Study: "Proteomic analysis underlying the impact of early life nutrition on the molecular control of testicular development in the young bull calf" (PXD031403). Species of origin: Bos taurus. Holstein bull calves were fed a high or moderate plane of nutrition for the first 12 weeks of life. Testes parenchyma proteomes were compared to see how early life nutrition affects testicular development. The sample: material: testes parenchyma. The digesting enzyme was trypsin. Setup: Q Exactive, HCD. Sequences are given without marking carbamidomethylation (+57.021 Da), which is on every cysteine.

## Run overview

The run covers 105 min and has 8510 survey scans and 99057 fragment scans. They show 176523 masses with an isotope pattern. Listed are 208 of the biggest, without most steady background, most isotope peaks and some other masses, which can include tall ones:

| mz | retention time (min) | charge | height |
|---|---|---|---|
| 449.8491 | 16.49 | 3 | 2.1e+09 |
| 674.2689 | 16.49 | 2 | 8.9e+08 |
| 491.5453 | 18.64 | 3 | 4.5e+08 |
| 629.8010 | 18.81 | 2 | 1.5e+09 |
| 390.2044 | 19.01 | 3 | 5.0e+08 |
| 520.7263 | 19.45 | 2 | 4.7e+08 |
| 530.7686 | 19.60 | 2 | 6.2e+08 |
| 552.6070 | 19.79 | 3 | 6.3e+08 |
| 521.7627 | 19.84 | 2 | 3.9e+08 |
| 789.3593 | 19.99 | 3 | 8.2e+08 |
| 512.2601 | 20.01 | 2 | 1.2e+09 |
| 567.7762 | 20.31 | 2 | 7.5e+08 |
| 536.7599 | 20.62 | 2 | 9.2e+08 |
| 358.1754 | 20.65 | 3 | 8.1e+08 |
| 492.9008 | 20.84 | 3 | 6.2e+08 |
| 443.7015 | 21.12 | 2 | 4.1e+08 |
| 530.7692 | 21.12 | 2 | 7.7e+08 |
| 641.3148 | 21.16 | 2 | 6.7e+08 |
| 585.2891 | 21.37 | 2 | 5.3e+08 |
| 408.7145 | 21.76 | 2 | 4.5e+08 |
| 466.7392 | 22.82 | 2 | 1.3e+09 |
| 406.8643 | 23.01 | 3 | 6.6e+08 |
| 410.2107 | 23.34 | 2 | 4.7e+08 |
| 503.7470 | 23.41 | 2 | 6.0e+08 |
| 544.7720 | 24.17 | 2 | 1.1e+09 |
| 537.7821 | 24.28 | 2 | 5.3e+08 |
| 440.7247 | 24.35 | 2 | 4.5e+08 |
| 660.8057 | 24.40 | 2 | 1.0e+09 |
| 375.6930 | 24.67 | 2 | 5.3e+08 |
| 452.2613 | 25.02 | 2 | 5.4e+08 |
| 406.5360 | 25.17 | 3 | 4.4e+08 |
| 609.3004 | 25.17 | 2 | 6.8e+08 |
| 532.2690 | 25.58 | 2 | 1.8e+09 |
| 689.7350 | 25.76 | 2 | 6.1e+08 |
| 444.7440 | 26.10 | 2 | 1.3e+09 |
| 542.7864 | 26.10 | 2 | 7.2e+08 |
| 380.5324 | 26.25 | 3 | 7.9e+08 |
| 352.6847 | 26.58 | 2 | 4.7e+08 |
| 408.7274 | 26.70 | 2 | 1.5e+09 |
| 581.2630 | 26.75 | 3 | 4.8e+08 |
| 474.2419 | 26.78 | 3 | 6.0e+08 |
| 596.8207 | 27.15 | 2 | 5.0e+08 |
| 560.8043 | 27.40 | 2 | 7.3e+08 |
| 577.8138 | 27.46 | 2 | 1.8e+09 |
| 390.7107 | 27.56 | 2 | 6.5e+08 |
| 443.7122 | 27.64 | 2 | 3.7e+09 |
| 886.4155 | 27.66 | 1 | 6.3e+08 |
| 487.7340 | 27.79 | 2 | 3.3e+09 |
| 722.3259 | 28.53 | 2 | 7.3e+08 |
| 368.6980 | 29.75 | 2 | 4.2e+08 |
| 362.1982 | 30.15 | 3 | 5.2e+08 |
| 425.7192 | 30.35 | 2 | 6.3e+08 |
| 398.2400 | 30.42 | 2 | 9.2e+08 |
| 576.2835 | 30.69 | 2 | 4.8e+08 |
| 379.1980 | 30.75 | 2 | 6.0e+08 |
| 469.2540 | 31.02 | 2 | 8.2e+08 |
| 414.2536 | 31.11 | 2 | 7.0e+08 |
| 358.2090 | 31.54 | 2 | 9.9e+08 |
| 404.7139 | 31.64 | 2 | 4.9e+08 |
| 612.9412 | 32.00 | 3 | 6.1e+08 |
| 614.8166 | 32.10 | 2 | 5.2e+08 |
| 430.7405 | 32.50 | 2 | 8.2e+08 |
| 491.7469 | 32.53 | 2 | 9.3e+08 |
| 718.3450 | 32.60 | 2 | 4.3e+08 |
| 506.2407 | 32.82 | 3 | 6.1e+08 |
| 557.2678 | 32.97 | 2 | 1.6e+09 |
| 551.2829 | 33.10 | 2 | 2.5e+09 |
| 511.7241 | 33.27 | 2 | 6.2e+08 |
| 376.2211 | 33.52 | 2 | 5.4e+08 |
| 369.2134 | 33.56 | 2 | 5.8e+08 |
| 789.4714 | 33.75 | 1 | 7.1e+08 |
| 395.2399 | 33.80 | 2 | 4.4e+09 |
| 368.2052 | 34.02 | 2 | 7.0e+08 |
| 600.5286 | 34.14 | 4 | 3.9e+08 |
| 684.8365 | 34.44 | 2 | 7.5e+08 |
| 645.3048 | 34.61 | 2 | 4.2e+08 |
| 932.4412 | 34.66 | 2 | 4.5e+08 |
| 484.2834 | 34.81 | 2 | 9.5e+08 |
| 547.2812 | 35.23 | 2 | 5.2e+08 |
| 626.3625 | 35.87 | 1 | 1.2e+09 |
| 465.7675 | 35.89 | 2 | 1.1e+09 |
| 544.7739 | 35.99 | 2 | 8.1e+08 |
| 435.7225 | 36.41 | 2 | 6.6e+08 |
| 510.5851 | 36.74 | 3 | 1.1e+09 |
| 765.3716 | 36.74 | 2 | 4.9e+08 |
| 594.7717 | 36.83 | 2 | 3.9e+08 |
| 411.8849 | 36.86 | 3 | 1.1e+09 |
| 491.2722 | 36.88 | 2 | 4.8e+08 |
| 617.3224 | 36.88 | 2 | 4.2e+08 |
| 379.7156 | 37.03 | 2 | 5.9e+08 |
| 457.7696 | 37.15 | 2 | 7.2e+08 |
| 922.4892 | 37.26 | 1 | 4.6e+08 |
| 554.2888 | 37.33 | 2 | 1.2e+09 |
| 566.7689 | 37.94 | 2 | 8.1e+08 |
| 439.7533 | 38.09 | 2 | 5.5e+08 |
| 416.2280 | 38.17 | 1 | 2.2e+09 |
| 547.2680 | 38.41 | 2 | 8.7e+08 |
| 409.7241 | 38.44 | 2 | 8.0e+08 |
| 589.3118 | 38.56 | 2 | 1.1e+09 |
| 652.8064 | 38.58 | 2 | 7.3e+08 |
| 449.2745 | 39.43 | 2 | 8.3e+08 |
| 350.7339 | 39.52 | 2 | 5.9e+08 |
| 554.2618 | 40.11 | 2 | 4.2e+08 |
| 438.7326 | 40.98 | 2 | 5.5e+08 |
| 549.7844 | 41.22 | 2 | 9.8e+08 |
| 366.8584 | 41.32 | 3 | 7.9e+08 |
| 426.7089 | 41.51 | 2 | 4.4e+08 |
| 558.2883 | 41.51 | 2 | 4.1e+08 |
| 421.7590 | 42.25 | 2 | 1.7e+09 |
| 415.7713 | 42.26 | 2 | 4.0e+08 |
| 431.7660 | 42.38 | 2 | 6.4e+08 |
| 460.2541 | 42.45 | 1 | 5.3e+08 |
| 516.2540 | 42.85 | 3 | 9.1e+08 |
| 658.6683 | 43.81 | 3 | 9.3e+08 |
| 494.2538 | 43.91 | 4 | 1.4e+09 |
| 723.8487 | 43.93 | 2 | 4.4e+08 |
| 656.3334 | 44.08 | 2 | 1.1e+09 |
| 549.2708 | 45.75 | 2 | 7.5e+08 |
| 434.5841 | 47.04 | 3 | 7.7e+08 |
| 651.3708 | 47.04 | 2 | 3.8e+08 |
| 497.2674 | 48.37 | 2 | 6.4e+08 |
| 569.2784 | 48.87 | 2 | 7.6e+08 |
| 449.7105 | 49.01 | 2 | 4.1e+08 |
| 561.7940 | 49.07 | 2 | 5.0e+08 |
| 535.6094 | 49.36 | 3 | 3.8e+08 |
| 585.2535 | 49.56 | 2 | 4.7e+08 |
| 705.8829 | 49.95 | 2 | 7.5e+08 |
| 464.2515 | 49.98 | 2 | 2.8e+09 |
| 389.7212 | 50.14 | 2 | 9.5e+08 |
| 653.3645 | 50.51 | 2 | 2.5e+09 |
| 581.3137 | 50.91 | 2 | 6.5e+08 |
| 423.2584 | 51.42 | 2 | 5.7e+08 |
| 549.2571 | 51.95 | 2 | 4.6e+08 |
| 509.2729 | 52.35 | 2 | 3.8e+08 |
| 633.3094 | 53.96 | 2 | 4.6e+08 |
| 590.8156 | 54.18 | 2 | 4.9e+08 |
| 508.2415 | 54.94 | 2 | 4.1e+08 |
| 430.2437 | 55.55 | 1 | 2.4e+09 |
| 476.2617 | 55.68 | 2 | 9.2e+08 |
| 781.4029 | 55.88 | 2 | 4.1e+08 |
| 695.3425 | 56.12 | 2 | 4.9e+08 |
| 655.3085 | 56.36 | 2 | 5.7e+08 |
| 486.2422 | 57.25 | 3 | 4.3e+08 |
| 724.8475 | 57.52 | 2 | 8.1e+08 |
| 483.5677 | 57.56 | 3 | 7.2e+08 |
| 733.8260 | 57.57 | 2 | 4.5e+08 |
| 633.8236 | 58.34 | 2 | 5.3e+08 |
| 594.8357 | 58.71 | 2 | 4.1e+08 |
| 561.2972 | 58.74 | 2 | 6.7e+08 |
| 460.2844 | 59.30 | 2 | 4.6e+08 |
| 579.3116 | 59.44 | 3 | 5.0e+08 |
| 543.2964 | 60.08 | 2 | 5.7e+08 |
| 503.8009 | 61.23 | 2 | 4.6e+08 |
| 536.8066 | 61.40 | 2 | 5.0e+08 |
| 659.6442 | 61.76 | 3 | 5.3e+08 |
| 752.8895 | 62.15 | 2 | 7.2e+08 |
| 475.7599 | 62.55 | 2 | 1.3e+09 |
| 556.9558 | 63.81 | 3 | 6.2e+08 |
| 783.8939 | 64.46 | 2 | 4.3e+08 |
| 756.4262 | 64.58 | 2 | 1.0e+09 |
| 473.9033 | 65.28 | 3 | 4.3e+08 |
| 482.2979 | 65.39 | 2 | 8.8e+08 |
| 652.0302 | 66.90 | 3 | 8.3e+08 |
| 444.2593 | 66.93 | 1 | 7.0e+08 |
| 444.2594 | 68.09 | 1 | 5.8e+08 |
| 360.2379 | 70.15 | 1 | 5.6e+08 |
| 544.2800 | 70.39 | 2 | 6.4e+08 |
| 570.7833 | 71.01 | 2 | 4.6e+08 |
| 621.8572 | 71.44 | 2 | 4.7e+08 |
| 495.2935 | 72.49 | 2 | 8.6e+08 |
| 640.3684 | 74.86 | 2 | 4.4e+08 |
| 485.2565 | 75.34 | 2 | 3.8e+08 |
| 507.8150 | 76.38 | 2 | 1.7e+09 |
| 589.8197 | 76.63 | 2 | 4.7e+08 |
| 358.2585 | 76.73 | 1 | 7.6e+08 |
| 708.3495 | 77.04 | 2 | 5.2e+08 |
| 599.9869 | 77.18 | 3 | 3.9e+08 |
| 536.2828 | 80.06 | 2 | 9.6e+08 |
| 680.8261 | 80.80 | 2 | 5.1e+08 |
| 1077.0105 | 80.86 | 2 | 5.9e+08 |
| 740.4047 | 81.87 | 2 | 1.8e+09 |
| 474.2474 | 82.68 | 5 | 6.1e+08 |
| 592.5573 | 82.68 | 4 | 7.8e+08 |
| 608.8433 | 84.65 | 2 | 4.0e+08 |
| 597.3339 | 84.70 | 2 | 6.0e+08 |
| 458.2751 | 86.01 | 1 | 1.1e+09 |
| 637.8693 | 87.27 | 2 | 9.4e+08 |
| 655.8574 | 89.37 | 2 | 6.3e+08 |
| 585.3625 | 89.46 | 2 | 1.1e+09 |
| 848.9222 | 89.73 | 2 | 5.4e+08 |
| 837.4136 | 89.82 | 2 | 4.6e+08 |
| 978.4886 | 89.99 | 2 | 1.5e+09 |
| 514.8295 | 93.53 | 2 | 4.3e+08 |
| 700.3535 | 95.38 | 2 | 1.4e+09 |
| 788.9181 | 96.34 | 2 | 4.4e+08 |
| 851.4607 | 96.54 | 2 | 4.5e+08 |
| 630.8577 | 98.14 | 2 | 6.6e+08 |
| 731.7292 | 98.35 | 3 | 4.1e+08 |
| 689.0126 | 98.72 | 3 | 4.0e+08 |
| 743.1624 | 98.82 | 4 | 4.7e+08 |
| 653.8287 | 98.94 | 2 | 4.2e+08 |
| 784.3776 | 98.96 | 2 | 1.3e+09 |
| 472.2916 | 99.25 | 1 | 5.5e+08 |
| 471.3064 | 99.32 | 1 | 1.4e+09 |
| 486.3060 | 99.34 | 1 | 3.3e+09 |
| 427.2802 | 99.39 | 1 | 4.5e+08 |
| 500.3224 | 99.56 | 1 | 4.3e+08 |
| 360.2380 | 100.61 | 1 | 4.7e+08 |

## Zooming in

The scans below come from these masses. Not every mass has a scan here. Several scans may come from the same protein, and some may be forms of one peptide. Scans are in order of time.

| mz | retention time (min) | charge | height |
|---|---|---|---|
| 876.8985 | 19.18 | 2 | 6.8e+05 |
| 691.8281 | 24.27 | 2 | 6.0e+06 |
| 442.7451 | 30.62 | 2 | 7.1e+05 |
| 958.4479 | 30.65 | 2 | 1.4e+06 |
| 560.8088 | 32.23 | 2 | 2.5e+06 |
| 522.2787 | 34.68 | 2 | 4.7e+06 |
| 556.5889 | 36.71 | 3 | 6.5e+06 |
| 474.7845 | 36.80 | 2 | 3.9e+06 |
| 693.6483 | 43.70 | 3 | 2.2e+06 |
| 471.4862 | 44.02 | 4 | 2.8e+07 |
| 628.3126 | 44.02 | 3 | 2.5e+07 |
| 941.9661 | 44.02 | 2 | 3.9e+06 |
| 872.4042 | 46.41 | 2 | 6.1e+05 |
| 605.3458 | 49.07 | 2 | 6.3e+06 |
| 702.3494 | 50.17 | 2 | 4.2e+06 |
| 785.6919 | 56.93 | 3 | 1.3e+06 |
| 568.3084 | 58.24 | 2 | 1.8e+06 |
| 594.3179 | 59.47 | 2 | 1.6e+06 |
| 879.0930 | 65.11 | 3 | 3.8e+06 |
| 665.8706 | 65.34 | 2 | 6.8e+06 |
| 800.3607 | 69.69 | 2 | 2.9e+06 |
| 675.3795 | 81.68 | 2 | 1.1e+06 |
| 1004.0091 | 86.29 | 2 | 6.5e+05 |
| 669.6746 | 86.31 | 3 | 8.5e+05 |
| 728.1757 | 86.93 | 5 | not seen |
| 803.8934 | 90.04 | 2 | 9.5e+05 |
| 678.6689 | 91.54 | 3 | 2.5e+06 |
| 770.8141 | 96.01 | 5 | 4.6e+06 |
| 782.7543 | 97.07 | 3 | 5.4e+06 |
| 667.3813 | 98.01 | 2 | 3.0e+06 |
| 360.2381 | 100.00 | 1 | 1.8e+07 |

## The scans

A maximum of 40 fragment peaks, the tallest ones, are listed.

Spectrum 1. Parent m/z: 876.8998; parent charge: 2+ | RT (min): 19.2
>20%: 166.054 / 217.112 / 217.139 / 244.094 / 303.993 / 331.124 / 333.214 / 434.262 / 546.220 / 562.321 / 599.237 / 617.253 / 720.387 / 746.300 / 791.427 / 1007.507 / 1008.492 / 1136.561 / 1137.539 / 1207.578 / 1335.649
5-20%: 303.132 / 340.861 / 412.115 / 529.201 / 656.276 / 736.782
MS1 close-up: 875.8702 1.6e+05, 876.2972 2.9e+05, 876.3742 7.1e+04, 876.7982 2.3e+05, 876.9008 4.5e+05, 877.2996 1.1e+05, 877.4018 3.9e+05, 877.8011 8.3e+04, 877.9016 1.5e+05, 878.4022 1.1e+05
Leading candidate: AGDSSQAEESAGTQTSVK
ID confidence: 0.99
Alternatives: nothing close
From: Synemin (SYNM, E1BIS6)
Peak assignments: {"244.09": "b3+", "303.13": "a4+", "331.12": "b4+", "333.21": "y3+", "434.26": "y4+", "546.22": "b6+", "562.32": "y5+", "599.24": "b7-H2O+", "617.25": "b7+", "720.39": "y7+", "746.30": "b8+", "791.43": "y8+", "1007.51": "y10+", "1136.56": "y11+", "1207.58": "y12+", "1335.65": "y13+"}

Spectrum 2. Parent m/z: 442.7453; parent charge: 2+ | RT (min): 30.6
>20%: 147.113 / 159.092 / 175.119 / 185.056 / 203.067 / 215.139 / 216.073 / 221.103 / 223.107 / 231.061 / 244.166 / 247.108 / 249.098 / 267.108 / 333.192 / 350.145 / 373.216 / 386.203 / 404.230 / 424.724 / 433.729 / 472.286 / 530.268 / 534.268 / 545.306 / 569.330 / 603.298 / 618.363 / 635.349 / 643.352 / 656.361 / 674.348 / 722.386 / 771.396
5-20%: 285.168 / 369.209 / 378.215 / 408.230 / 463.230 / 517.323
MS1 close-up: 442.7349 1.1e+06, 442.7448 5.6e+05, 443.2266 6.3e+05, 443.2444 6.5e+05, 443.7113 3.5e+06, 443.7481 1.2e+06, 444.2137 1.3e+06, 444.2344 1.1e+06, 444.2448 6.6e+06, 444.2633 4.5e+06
Leading candidate: LPEEIQR
ID confidence: 0.70
Alternatives: LPEELQR (0.10); another sequence or form (0.20)
I/L variants: identical fragment masses.
From: alpha-1,2-Mannosidase (MAN1A1, A0AAA9RSE0), if the peptide is right
Peak assignments for the first candidate: {"175.12": "y1+", "285.17": "y2-H2O+", "386.20": "y6++", "545.31": "y4+", "674.35": "y5+", "771.40": "y6+"}

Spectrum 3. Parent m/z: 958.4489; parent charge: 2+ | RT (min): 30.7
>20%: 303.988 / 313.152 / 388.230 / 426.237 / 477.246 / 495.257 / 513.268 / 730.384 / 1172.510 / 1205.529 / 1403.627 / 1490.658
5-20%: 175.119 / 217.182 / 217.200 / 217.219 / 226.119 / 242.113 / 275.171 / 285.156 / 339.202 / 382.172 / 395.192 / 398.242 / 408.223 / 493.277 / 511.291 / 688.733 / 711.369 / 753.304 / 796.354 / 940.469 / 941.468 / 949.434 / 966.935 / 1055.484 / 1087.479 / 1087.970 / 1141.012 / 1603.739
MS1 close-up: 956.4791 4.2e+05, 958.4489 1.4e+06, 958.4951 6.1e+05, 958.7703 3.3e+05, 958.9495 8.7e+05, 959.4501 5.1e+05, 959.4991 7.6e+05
Leading candidate: SPGALSPTPSSEAESQDQK
ID confidence: 0.90
Alternatives: nothing close
From: GRAM domain containing 2B (GRAMD2B, A0AAA9SJB7)
Peak assignments: {"226.12": "int PGA", "242.11": "b3+", "275.17": "y2+", "285.16": "a4+", "313.15": "b4+", "339.20": "int PGAL", "398.24": "a5+", "408.22": "b5-H2O+", "426.24": "b5+", "495.26": "b6-H2O+", "513.27": "b6+", "711.37": "b8+", "949.43": "prec-H2O++", "1205.53": "y11+", "1403.63": "y13+", "1490.66": "y14+", "1603.74": "y15+"}

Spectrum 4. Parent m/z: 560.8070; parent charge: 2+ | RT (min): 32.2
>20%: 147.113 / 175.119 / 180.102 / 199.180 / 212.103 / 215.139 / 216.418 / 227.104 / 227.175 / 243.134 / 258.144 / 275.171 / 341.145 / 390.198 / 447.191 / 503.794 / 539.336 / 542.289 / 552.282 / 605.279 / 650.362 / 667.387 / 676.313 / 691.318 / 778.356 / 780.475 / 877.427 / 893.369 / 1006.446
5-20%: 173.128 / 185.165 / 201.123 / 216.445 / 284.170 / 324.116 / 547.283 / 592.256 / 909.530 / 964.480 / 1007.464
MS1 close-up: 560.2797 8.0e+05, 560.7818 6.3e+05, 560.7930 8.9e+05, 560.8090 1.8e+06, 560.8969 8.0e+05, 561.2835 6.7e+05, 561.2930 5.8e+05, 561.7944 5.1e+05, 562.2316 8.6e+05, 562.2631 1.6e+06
Leading candidate: NPEIQAALHK
ID confidence: 0.99
Alternatives: nothing close
From: Cytochrome P450 family 27 subfamily A member 1 (CYP27A1, F6QQE8)
Peak assignments: {"147.11": "y1+", "212.10": "b2+", "284.17": "y2+", "324.12": "b3-NH3+", "341.15": "b3+", "503.79": "y9++", "539.34": "y5+", "650.36": "y6-NH3+", "667.39": "y6+", "780.48": "y7+", "909.53": "y8+"}

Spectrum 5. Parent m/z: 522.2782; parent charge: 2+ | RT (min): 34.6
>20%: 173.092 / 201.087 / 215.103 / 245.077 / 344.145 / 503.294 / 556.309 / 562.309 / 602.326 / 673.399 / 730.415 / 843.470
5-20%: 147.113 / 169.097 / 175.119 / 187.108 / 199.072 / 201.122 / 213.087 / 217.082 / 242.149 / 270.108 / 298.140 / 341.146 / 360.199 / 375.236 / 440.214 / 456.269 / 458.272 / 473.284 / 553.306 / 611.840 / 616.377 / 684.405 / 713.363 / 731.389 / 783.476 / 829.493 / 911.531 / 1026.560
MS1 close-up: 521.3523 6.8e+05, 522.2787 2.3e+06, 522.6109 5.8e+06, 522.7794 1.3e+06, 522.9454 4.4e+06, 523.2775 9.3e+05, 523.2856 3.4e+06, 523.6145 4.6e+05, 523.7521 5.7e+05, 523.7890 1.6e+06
Leading candidate: AELQELNAR
ID confidence: 0.99
Alternatives: nothing close
From: Synemin (SYNM, E1BIS6)
Peak assignments: {"173.09": "a2+", "175.12": "y1+", "201.09": "b2+", "360.20": "y3+", "473.28": "y4+", "602.33": "y5+", "713.36": "y6-NH3+", "843.47": "y7+"}
Apparently also in the isolation window: VDEVPDGAVKPPTNK (3+, m/z 522.61): y1+ 147.11, b2+ 215.10, b3+ 344.15, y5+ 556.31, y6+ 684.41, y7+ 783.48, y9+ 911.53, y10+ 1026.56

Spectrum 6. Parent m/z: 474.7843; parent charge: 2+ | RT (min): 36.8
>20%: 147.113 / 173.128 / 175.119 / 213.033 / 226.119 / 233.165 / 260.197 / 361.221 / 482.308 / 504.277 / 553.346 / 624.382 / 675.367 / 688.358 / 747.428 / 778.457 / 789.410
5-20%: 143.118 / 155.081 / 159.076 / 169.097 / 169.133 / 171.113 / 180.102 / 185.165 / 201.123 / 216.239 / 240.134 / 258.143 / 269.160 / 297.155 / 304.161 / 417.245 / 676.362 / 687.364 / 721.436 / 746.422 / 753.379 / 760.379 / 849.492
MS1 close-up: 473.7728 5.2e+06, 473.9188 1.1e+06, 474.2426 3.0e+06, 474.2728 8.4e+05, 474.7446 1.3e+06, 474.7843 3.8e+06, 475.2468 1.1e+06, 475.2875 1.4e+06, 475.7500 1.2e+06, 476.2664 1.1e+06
Leading candidate: VAGPAAPPLR
ID confidence: 0.99
Alternatives: nothing close
From: Synemin (SYNM, E1BIS6)
Peak assignments: {"143.12": "a2+", "171.11": "b2+", "175.12": "y1+", "226.12": "int AGP", "240.13": "int PAA", "297.16": "int AGPA", "361.22": "y7++", "482.31": "y4+", "553.35": "y5+", "624.38": "y6+", "721.44": "y7+", "778.46": "y8+", "849.49": "y9+"}

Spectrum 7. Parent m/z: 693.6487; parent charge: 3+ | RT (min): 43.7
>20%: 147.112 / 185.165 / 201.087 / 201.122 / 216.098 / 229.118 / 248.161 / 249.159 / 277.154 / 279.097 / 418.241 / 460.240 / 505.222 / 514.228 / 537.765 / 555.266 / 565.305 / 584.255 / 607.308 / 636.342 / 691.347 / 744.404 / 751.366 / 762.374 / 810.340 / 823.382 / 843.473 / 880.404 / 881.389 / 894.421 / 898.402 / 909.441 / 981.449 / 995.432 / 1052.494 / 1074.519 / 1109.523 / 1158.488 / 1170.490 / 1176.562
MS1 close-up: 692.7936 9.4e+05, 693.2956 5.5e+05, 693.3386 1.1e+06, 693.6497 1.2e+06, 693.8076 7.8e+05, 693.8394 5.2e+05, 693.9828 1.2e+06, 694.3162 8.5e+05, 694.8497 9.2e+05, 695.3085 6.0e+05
Leading candidate: QFTHSPEAEASAESFPDTK
ID confidence: 0.99
Alternatives: nothing close
From: Synemin (SYNM, E1BIS6)
Peak assignments: {"147.11": "y1+", "201.09": "int EA", "248.16": "y2+", "460.24": "y4+", "505.22": "b9-H2O++", "514.23": "b9++", "607.31": "y5+", "823.38": "y7+", "894.42": "y8+", "898.40": "b8+", "981.45": "y9+", "1052.49": "y10+"}

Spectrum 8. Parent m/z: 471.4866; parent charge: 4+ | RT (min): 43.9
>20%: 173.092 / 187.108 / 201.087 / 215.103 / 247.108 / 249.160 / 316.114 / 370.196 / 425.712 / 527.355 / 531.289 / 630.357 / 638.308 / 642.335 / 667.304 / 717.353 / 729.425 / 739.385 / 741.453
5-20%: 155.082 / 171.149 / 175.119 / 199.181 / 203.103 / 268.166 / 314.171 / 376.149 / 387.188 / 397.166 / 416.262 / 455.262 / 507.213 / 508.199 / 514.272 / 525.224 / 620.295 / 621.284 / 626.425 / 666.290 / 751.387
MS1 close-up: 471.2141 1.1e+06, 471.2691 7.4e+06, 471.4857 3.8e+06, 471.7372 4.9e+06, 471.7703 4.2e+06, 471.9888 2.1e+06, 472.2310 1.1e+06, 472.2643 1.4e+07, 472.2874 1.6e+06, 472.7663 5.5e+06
Leading candidate: QHMQLLYTEPGATHTR
ID confidence: 0.99
Alternatives: nothing close
From: Collagen type XVIII alpha 1 chain (COL18A1, F1N6W9)
Peak assignments: {"175.12": "y1+", "370.20": "y7++", "397.17": "b3+", "425.71": "y8-H2O++", "507.21": "b4-H2O+", "508.20": "b4-NH3+", "514.27": "y4+", "525.22": "b4+", "620.30": "b5-H2O+", "621.28": "b5-NH3+", "638.31": "b5+", "642.34": "y6+", "739.39": "y7+", "751.39": "b6+"}
Apparently also in the isolation window: AEDVPVALK (2+, m/z 471.27): b2+ 201.09, b3+ 316.11, y5+ 527.36, y6+ 626.43, y7+ 741.45

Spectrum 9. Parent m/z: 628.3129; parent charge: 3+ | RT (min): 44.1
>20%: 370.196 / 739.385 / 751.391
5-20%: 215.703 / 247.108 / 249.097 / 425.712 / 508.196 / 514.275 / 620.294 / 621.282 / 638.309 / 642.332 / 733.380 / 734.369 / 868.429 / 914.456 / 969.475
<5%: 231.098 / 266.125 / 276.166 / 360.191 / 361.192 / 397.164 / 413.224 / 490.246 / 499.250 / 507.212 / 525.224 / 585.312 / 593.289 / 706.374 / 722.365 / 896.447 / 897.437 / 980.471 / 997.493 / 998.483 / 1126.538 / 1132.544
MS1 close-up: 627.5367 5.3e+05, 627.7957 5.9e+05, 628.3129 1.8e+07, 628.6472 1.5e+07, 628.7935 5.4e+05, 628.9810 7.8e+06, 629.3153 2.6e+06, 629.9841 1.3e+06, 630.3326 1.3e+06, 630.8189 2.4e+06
Same neutral mass as scan 8, in a different charge state and at about the same time. Shared peaks include scan 8's b3+, b4+, b5+, b6+, y4+, y6+, y7+ and y7++.
Leading candidate: QHMQLLYTEPGATHTR
ID confidence: 0.99
Alternatives: nothing close
From: Collagen type XVIII alpha 1 chain (COL18A1, F1N6W9)
Peak assignments: {"231.10": "int TE", "249.10": "b2-NH3+", "266.13": "b2+", "276.17": "y2+", "361.19": "y7-H2O++", "370.20": "y7++", "397.16": "b3+", "413.22": "y3+", "425.71": "y8-H2O++", "499.25": "b8-H2O++", "507.21": "b4-H2O+", "508.20": "b4-NH3+", "514.28": "y4+", "525.22": "b4+", "585.31": "y5+", "620.29": "b5-H2O+", "621.28": "b5-NH3+", "638.31": "b5+", "642.33": "y6+", "722.37": "y7-NH3+", "733.38": "b6-H2O+", "734.37": "b6-NH3+", "739.39": "y7+", "751.39": "b6+", "868.43": "y8+", "896.45": "b7-H2O+", "897.44": "b7-NH3+", "914.46": "b7+", "969.48": "y9+", "997.49": "b8-H2O+", "998.48": "b8-NH3+", "1126.54": "b9-H2O+", "1132.54": "y10+"}

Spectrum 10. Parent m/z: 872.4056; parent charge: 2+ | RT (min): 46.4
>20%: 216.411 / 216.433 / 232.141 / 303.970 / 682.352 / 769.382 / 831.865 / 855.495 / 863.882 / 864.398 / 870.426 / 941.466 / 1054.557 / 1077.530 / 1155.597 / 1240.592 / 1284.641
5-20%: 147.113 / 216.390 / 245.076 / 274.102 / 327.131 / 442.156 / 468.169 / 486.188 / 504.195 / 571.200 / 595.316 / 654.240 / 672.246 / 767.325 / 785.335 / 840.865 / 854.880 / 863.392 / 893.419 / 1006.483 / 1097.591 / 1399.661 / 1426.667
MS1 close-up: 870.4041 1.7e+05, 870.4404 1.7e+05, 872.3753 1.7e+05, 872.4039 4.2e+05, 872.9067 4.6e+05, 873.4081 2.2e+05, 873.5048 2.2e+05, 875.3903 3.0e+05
Leading candidate: EGSADETLATSSYTVGR
ID confidence: 0.99
Alternatives: nothing close
From: Synemin (SYNM, E1BIS6)
Peak assignments: {"232.14": "y2+", "245.08": "int DE", "274.10": "b3+", "327.13": "b4-H2O+", "442.16": "b5-H2O+", "571.20": "b6-H2O+", "595.32": "y5+", "672.25": "b7-H2O+", "682.35": "y6+", "769.38": "y7+", "785.34": "b8-H2O+", "863.39": "prec-H2O++", "863.88": "prec-NH3++", "870.43": "y8+", "941.47": "y9+", "1054.56": "y10+", "1155.60": "y11+", "1284.64": "y12+", "1399.66": "y13+"}

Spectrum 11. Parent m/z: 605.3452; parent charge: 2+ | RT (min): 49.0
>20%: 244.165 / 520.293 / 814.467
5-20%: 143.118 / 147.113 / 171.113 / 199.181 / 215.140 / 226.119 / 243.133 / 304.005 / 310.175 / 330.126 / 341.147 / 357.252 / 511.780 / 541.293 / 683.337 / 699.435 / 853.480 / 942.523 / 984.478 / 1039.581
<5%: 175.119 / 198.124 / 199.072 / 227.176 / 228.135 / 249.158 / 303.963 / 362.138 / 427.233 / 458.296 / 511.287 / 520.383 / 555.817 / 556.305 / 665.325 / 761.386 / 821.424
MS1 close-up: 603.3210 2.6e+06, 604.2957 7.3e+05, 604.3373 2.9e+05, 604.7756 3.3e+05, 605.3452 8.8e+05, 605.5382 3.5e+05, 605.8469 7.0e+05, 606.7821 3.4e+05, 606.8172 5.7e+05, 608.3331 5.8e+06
Leading candidate: VAPQDLQTPLK
ID confidence: 0.99
Alternatives: nothing close
From: Synemin (SYNM, E1BIS6)
Peak assignments: {"143.12": "a2+", "147.11": "y1+", "171.11": "b2+", "198.12": "int PQ-CO", "226.12": "int PQ", "341.15": "int PQD", "357.25": "y3+", "458.30": "y4+", "511.29": "y9-H2O++", "511.78": "y9-NH3++", "520.29": "y9++", "555.82": "y10++", "683.34": "int PQDLQT", "699.44": "y6+", "814.47": "y7+", "942.52": "y8+", "1039.58": "y9+"}

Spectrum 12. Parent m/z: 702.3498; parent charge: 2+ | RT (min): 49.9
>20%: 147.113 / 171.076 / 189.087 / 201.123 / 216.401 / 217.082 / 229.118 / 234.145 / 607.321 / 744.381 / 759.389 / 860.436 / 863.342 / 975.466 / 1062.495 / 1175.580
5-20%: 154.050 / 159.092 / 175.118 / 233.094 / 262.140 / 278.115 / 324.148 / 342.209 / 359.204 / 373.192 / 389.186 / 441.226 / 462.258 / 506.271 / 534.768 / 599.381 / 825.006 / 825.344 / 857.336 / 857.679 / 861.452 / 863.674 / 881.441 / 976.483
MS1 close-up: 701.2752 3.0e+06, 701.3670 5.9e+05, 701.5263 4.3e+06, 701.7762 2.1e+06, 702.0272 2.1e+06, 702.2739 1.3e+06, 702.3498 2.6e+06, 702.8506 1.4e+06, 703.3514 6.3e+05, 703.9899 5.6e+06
Leading candidate: VELSDTPAESLDK
ID confidence: 0.99
Alternatives: nothing close
From: 2'-5' oligoadenylate synthase (OAS1X, F1N009)
Peak assignments: {"147.11": "y1+", "189.09": "int DT-CO", "201.12": "a2+", "217.08": "int DT", "229.12": "b2+", "262.14": "y2+", "462.26": "y4+", "759.39": "y7+", "860.44": "y8+", "975.47": "y9+", "1062.50": "y10+", "1175.58": "y11+"}

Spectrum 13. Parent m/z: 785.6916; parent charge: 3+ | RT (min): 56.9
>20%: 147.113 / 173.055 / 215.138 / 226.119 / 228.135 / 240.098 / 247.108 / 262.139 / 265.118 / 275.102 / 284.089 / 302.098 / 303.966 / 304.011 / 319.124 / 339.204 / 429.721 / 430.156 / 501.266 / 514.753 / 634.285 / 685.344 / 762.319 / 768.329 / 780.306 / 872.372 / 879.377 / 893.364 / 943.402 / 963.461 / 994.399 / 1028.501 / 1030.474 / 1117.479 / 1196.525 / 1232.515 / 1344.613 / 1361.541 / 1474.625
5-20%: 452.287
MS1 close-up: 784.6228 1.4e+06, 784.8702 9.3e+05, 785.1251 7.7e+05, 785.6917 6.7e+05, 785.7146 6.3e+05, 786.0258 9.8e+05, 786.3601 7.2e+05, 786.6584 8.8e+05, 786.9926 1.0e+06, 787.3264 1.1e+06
Leading candidate: DGEQPQILLEDSSAGDDSVHDK
ID confidence: 0.99
Alternatives: nothing close
From: Ubiquitin carboxyl-terminal hydrolase 47 (USP47, A0A3Q1NK97)
Peak assignments: {"147.11": "y1+", "173.06": "b2+", "262.14": "y2+", "284.09": "b3-H2O+", "302.10": "b3+", "339.20": "int PQI", "430.16": "b4+", "452.29": "int PQIL", "872.37": "y8+", "943.40": "y9+", "963.46": "y18++", "1117.48": "y11+", "1361.54": "y13+", "1474.63": "y14+"}

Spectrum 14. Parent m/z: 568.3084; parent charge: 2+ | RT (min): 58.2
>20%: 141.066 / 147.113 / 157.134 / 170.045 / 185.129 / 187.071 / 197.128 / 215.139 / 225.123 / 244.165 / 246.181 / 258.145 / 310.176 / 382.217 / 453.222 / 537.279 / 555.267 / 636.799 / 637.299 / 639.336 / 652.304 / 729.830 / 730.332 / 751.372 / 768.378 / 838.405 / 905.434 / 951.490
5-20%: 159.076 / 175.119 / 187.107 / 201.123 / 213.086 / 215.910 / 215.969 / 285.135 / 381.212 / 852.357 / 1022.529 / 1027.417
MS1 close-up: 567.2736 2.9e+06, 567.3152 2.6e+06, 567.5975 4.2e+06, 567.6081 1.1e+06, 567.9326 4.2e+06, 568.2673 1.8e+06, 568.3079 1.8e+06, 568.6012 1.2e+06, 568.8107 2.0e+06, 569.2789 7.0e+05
Leading candidate: LALSVDGAYAR
ID confidence: 0.99
Alternatives: nothing close
From: Collagen type XVIII alpha 1 chain (COL18A1, F1N6W9)
Peak assignments: {"157.13": "a2+", "175.12": "y1+", "185.13": "b2+", "537.28": "y5+", "652.30": "y6+", "751.37": "y7+", "838.41": "y8+", "951.49": "y9+", "1022.53": "y10+"}

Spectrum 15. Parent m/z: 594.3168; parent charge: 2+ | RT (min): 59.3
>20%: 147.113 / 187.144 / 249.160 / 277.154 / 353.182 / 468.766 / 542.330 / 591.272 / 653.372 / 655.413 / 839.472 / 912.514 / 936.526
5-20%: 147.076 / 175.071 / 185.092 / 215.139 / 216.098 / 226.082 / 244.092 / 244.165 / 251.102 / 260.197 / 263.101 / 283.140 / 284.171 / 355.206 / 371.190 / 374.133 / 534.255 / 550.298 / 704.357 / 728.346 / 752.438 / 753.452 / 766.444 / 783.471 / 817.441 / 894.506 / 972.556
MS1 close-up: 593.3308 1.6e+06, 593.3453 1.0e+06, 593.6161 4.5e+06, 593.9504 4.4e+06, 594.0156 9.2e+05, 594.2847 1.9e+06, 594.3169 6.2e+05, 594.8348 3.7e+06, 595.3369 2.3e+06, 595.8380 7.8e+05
Leading candidate: ELQLLGEETR
ID confidence: 0.90
Alternatives: nothing close
From: Synemin (SYNM, E1BIS6)
Peak assignments: {"215.14": "a2+", "353.18": "b3-H2O+", "371.19": "b3+", "534.26": "y4+", "591.27": "y5+", "704.36": "y6+", "817.44": "y7+"}
Apparently also in the isolation window: SSNEFDYPSVGQLAHK (3+, m/z 593.62): y1+ 147.11, b2+ 175.07, y2+ 284.17, y3+ 355.21, y6+ 653.37, y7+ 752.44, y8+ 839.47, y9+ 936.53

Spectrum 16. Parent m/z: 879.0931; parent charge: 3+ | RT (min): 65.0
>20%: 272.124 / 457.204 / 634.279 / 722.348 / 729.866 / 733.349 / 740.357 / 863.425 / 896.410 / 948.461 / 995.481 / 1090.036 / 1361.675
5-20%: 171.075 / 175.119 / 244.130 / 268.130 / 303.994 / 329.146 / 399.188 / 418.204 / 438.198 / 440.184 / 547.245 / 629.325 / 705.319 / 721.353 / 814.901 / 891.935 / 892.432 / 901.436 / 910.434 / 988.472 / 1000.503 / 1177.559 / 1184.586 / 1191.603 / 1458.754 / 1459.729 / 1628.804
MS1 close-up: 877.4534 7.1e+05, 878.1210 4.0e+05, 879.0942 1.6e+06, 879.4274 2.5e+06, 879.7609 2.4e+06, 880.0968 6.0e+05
Leading candidate: DGVGQP(ox)GLP(ox)GPP(ox)GPP(ox)GPVVYVSEQDR
ID confidence: 0.70
Alternatives: another sequence or form (0.30)
From: Collagen type XVIII alpha 1 chain (COL18A1, F1N6W9), if the peptide is right
Peak assignments: {"171.08": "int P(ox)G", "175.12": "y1+", "244.13": "a3+", "268.13": "int P(ox)GP", "272.12": "b3+", "329.15": "b4+", "418.20": "y3+", "438.20": "int P(ox)GPP(ox)G", "457.20": "b5+", "547.25": "y4+", "629.33": "int P(ox)GPVVY", "634.28": "y5+", "721.35": "y13-NH3++", "722.35": "b8-H2O+", "729.87": "y13++", "733.35": "y6+", "740.36": "b8+", "814.90": "y15++", "863.43": "y16++", "891.94": "y17++", "892.43": "y17++ isotope", "896.41": "y7+", "910.43": "b10+", "948.46": "y18++", "995.48": "y8+", "1090.04": "y21++", "1177.56": "b13+", "1191.60": "y10+", "1361.68": "y12+", "1628.80": "y15+"}

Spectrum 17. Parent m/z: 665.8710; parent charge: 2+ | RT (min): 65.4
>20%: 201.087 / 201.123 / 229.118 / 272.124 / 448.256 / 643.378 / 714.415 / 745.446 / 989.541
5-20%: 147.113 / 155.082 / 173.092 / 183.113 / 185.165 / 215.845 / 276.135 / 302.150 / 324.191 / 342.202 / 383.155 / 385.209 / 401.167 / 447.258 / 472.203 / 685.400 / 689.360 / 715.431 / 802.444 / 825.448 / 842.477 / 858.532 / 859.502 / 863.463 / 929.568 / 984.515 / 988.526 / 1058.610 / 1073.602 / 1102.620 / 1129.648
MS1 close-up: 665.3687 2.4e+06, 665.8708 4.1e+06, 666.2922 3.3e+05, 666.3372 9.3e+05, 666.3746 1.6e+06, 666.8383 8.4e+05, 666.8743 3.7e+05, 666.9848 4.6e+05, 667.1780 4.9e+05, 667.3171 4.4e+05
Leading candidate: EVIFQAPVSGVGK
ID confidence: 0.99
Alternatives: nothing close
From: Synemin (SYNM, E1BIS6)
Peak assignments: {"147.11": "y1+", "201.12": "a2+", "229.12": "b2+", "324.19": "b3-H2O+", "342.20": "b3+", "447.26": "y5+", "643.38": "y7+", "714.42": "y8+", "825.45": "y9-NH3+", "842.48": "y9+", "989.54": "y10+", "1102.62": "y11+"}

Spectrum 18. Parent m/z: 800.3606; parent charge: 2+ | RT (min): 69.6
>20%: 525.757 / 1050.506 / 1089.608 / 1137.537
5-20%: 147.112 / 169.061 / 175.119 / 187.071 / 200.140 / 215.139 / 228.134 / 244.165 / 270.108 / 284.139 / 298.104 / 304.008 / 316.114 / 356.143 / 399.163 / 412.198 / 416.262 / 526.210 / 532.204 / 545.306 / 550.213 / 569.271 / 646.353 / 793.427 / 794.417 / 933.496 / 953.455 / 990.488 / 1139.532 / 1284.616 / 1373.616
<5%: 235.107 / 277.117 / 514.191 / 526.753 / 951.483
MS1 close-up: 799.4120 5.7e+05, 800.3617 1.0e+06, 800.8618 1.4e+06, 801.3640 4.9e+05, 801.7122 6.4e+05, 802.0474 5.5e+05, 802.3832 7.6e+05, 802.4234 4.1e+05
Leading candidate: EGEFSPCFTELQR
ID confidence: 0.99
Alternatives: nothing close
From: 2'-5' oligoadenylate synthase (OAS1X, F1N009)
Peak assignments: {"169.06": "b2-H2O+", "175.12": "y1+", "187.07": "b2+", "235.11": "int FS", "277.12": "int EF", "298.10": "b3-H2O+", "316.11": "b3+", "416.26": "y3+", "525.76": "y8++", "532.20": "b5-H2O+", "545.31": "y4+", "550.21": "b5+", "569.27": "y9++", "646.35": "y5+", "793.43": "y6+", "953.46": "y7+", "1050.51": "y8+", "1137.54": "y9+", "1284.62": "y10+"}

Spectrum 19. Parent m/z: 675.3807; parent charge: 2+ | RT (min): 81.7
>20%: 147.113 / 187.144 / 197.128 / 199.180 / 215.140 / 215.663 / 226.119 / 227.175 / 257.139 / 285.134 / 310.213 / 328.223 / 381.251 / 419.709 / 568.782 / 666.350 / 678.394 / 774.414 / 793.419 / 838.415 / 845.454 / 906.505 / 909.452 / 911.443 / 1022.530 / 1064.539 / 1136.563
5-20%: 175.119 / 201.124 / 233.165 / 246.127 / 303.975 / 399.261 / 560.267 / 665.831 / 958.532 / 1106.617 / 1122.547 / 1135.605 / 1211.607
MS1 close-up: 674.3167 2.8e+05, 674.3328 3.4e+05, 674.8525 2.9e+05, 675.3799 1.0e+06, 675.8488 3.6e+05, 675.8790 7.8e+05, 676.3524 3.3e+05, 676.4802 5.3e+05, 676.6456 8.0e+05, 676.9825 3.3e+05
Leading candidate: LTLLAPM(ox)NSVFK
ID confidence: 0.90
Alternatives: nothing close
From: Transforming growth factor-beta-induced protein ig-h3 (TGFBI, P55906)
Peak assignments: {"147.11": "y1+", "187.14": "a2+", "197.13": "b2-H2O+", "215.14": "b2+", "310.21": "b3-H2O+", "328.22": "b3+", "399.26": "int TLLA", "419.71": "y7++", "774.41": "y7-CH4SO+", "838.42": "y7+", "845.45": "y8-CH4SO+", "909.45": "y8+", "958.53": "y9-CH4SO+", "1022.53": "y9+", "1135.61": "y10+"}

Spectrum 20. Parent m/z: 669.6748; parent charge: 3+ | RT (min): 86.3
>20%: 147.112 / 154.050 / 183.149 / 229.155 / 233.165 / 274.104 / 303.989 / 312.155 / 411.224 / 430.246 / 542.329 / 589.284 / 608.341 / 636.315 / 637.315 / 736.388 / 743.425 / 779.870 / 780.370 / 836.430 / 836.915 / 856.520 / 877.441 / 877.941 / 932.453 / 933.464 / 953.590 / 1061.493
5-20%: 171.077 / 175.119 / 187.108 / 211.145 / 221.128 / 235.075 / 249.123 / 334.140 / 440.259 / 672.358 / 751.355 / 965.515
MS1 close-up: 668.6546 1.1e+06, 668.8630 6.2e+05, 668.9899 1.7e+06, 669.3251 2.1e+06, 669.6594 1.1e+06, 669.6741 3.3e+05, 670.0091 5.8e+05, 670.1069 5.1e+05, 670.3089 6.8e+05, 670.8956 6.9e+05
Leading candidate: PVDVPEVPLEGDTASAPWK
ID confidence: 0.90
Alternatives: nothing close
From: Synemin (SYNM, E1BIS6)
Peak assignments: {"147.11": "y1+", "274.10": "int GDT", "312.16": "b3+", "411.22": "b4+", "430.25": "y3+", "636.32": "y12++", "637.32": "b6+", "736.39": "b7+", "932.45": "y9+", "933.46": "y9+ isotope", "1061.49": "y10+"}

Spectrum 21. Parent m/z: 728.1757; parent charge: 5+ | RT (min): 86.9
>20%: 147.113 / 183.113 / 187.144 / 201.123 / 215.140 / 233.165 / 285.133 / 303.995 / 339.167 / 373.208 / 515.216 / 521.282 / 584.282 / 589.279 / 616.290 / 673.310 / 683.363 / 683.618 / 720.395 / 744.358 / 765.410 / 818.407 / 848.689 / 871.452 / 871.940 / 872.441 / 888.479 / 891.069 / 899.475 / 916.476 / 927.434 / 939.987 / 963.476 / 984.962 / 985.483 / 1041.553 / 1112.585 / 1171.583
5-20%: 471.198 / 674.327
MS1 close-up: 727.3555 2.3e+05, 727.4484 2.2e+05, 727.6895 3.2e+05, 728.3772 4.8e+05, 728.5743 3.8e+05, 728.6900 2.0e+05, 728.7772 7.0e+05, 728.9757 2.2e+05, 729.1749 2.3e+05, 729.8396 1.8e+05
Leading candidate: EVQGQPLAHSLHDLQLEPDARLFVAQAGGADPEK
ID confidence: 0.60
Alternatives: another sequence or form (0.40)
From: Collagen type XVIII alpha 1 chain (COL18A1, F1N6W9), if the peptide is right
Peak assignments: {"147.11": "y1+", "201.12": "a2+", "339.17": "b3-H2O+", "373.21": "y3+", "616.29": "y6+", "673.31": "y7+", "744.36": "y8+", "765.41": "y15++", "818.41": "b15-H2O++", "871.45": "y17++", "939.99": "b17-NH3++", "1171.58": "y12-H2O+"}

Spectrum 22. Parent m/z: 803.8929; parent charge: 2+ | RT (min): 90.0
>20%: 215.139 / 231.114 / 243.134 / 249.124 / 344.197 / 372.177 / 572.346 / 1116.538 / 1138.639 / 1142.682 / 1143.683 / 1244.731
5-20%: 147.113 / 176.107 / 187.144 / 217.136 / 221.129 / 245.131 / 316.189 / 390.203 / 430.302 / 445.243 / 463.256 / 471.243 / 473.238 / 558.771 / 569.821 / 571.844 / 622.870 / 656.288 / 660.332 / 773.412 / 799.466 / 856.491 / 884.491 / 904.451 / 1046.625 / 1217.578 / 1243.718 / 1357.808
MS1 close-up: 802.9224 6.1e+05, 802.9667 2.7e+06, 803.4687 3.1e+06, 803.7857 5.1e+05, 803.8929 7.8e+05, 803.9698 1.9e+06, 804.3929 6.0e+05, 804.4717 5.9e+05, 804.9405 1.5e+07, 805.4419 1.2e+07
Leading candidate: ELFTPDMIEDIQR
ID confidence: 0.99
Alternatives: nothing close
From: Caspase-9 (CASP9, E1BNU2)
Peak assignments: {"215.14": "a2+", "243.13": "b2+", "390.20": "b3+", "471.24": "int IEDI", "473.24": "b4-H2O+", "558.77": "y9++", "660.33": "y5+", "773.41": "y6+", "904.45": "y7+", "1116.54": "y9+", "1217.58": "y10+"}

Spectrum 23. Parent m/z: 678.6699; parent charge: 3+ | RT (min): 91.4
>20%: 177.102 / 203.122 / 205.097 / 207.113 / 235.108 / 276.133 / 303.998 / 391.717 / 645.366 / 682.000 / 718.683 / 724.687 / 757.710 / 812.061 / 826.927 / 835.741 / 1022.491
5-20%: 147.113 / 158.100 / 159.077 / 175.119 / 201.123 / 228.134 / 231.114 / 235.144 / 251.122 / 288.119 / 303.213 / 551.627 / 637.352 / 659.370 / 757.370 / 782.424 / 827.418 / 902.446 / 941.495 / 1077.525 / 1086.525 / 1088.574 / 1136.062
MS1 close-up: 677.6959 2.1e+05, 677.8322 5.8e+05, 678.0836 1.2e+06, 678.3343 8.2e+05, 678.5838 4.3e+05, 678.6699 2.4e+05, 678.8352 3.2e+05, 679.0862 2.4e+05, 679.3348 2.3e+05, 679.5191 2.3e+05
Leading candidate: no peptide assigned

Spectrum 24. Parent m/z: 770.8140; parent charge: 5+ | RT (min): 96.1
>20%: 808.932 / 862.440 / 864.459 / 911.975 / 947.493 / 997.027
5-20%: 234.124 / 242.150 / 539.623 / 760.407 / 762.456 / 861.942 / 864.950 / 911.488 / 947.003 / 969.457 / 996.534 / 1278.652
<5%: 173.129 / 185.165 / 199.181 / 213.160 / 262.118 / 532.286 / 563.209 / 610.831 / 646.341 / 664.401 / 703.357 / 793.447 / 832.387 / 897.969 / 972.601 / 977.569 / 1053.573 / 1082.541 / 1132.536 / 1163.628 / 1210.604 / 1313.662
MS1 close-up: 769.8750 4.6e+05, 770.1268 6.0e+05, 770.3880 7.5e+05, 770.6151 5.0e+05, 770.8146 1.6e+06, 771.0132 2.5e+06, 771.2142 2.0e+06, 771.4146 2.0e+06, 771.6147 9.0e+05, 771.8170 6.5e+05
Leading candidate: VLLEAHVPLPHGTDN(deam)EVAVLQPPLVQLHEGNPYPR
ID confidence: 0.70
Alternatives: VLLEAHVPLPHGTDNEVAVLQPPLVQLHEGNPYPR via the M+1 peak (0.10); another sequence or form (0.20)
A deamidated peptide is hard to tell from a heavier isotope of the unmodified one.
From: Collagen type XVIII alpha 1 chain (COL18A1, F1N6W9), if the peptide is right
Peak assignments for the first candidate: {"185.17": "a2+", "213.16": "b2+", "242.15": "int LQ", "532.29": "y4+", "539.62": "y14+++", "646.34": "y5+", "703.36": "y6+", "760.41": "y13++", "762.46": "b7+", "808.93": "y14++", "832.39": "y7+", "862.44": "b16++", "864.46": "y15-NH3++", "911.98": "b17++", "947.49": "b18++", "969.46": "y8+", "972.60": "b9+", "997.03": "b19++", "1053.57": "b20++", "1082.54": "y9+", "1210.60": "y10+", "1313.66": "y24-H2O++"}

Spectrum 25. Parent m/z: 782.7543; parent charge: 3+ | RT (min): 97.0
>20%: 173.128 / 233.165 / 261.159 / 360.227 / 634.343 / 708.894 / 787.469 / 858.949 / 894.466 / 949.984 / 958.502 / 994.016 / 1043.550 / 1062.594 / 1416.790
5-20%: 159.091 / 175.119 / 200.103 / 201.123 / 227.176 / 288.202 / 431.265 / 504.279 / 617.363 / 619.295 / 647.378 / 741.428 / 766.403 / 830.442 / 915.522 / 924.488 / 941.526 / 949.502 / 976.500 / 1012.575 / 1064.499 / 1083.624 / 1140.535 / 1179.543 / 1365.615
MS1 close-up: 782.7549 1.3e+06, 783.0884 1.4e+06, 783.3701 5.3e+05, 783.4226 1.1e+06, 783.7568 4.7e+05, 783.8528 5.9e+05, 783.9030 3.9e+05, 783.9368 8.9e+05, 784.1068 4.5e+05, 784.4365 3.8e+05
Leading candidate: LFVAQAGGADPEKFQGLISELR
ID confidence: 0.99
Alternatives: nothing close
From: Collagen type XVIII alpha 1 chain (COL18A1, F1N6W9)
Peak assignments: {"173.13": "int IS-CO", "175.12": "y1+", "200.10": "int AQ", "201.12": "int IS", "227.18": "int LI", "233.17": "a2+", "261.16": "b2+", "288.20": "y2+", "360.23": "b3+", "431.27": "b4+", "504.28": "y4+", "617.36": "y5+", "708.89": "y12++", "766.40": "y13++", "787.47": "y7+", "830.44": "y15++", "858.95": "y16++", "894.47": "y17++", "915.52": "y8+", "949.98": "y18-NH3++", "958.50": "y18++", "994.02": "y19++", "1043.55": "y20++", "1062.59": "y9+", "1416.79": "y12+"}

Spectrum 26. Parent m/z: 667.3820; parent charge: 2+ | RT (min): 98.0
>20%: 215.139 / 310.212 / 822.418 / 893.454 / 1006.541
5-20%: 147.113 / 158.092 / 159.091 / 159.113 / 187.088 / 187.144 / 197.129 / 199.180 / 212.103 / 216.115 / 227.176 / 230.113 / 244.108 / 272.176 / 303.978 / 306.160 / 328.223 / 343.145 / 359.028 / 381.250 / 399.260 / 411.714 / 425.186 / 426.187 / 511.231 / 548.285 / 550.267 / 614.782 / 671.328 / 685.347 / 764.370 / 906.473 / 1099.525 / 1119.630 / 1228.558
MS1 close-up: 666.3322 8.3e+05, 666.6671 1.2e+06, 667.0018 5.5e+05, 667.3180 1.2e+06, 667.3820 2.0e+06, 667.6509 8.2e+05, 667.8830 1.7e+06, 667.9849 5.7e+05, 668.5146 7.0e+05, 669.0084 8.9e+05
Relative to scan 19, the neutral mass is about 16.00 Da lighter. Recurring here: that scan's b2+, b3+ and y1+. Shifted by that mass, divided by the ion's charge: that scan's y7+ to 822.42, y7++ to 411.71, y8+ to 893.45, y9+ to 1006.54, y10+ to 1119.63.
Leading candidate: LTLLAPMNSVFK
ID confidence: 0.90
Alternatives: nothing close
From: Transforming growth factor-beta-induced protein ig-h3 (TGFBI, P55906)
Peak assignments: {"147.11": "y1+", "187.14": "a2+", "197.13": "b2-H2O+", "199.18": "int LL-CO", "215.14": "b2+", "227.18": "int LL", "310.21": "b3-H2O+", "328.22": "b3+", "343.15": "int PMN", "399.26": "int TLLA", "411.71": "y7++", "822.42": "y7+", "893.45": "y8+", "1006.54": "y9+", "1119.63": "y10+"}
Apparently also in the isolation window: GWTQWIEGDELHLEMR (3+, m/z 667.32): b2+ 244.11, y2+ 306.16, y4+ 548.29, y5+ 685.35, y9+ 1099.53, y10+ 1228.56

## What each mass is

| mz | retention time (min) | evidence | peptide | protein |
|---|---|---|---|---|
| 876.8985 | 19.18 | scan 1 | AGDSSQAEESAGTQTSVK | SYNM |
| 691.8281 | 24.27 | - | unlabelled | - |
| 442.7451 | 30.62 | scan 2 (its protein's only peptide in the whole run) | LPEEIQR (uncertain) | MAN1A1, if the peptide is right (rests on one peptide) |
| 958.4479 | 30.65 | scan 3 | SPGALSPTPSSEAESQDQK | GRAMD2B |
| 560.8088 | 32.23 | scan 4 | NPEIQAALHK | CYP27A1 |
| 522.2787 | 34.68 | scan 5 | AELQELNAR | SYNM |
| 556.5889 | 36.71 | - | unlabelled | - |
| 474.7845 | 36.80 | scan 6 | VAGPAAPPLR | SYNM |
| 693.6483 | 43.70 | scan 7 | QFTHSPEAEASAESFPDTK | SYNM |
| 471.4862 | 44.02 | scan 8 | QHMQLLYTEPGATHTR | COL18A1 |
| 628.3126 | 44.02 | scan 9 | QHMQLLYTEPGATHTR | COL18A1 |
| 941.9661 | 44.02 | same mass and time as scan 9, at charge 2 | QHMQLLYTEPGATHTR | COL18A1 |
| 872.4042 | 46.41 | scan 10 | EGSADETLATSSYTVGR | SYNM |
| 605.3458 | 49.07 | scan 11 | VAPQDLQTPLK | SYNM |
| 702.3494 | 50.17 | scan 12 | VELSDTPAESLDK | OAS1X |
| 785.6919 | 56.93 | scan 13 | DGEQPQILLEDSSAGDDSVHDK | USP47 |
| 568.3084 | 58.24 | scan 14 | LALSVDGAYAR | COL18A1 |
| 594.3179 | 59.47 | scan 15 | ELQLLGEETR | SYNM |
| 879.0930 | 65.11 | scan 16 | DGVGQP(ox)GLP(ox)GPP(ox)GPP(ox)GPVVYVSEQDR (uncertain) | COL18A1, if the peptide is right |
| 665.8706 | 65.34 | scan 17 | EVIFQAPVSGVGK | SYNM |
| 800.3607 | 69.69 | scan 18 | EGEFSPCFTELQR | OAS1X |
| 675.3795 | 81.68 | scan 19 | LTLLAPM(ox)NSVFK | TGFBI |
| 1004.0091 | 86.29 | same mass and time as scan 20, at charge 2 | PVDVPEVPLEGDTASAPWK | SYNM |
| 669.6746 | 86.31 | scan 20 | PVDVPEVPLEGDTASAPWK | SYNM |
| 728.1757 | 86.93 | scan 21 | EVQGQPLAHSLHDLQLEPDARLFVAQAGGADPEK (uncertain) | COL18A1, if the peptide is right |
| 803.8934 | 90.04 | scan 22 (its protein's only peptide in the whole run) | ELFTPDMIEDIQR | CASP9 (rests on one peptide) |
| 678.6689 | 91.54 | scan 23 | unlabelled | - |
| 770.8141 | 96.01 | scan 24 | VLLEAHVPLPHGTDN(deam)EVAVLQPPLVQLHEGNPYPR (uncertain) | COL18A1, if the peptide is right |
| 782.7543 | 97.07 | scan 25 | LFVAQAGGADPEKFQGLISELR | COL18A1 |
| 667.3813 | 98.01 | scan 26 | LTLLAPMNSVFK | TGFBI |
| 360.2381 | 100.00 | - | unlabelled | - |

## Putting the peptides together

- Scans 1, 5, 6, 7, 10, 11, 15, 17 and 20: 9 peptides of Synemin (SYNM, E1BIS6). These scans cover residues 90-98, 171-180, 247-256, 657-667, 716-734, 959-977, 1287-1317 and 1395-1411 of its 1624 residues.
- Scans 8, 9, 14 and 25: 3 peptides of Collagen type XVIII alpha 1 chain (COL18A1, F1N6W9). These scans cover residues 566-581, 598-608 and 636-657 of its 1761 residues. Scans 16, 21 and 24 may belong here too.
- Scans 12 and 18: 2 peptides of 2'-5' oligoadenylate synthase (OAS1X, F1N009). These scans cover residues 2-14 and 181-193 of its 383 residues.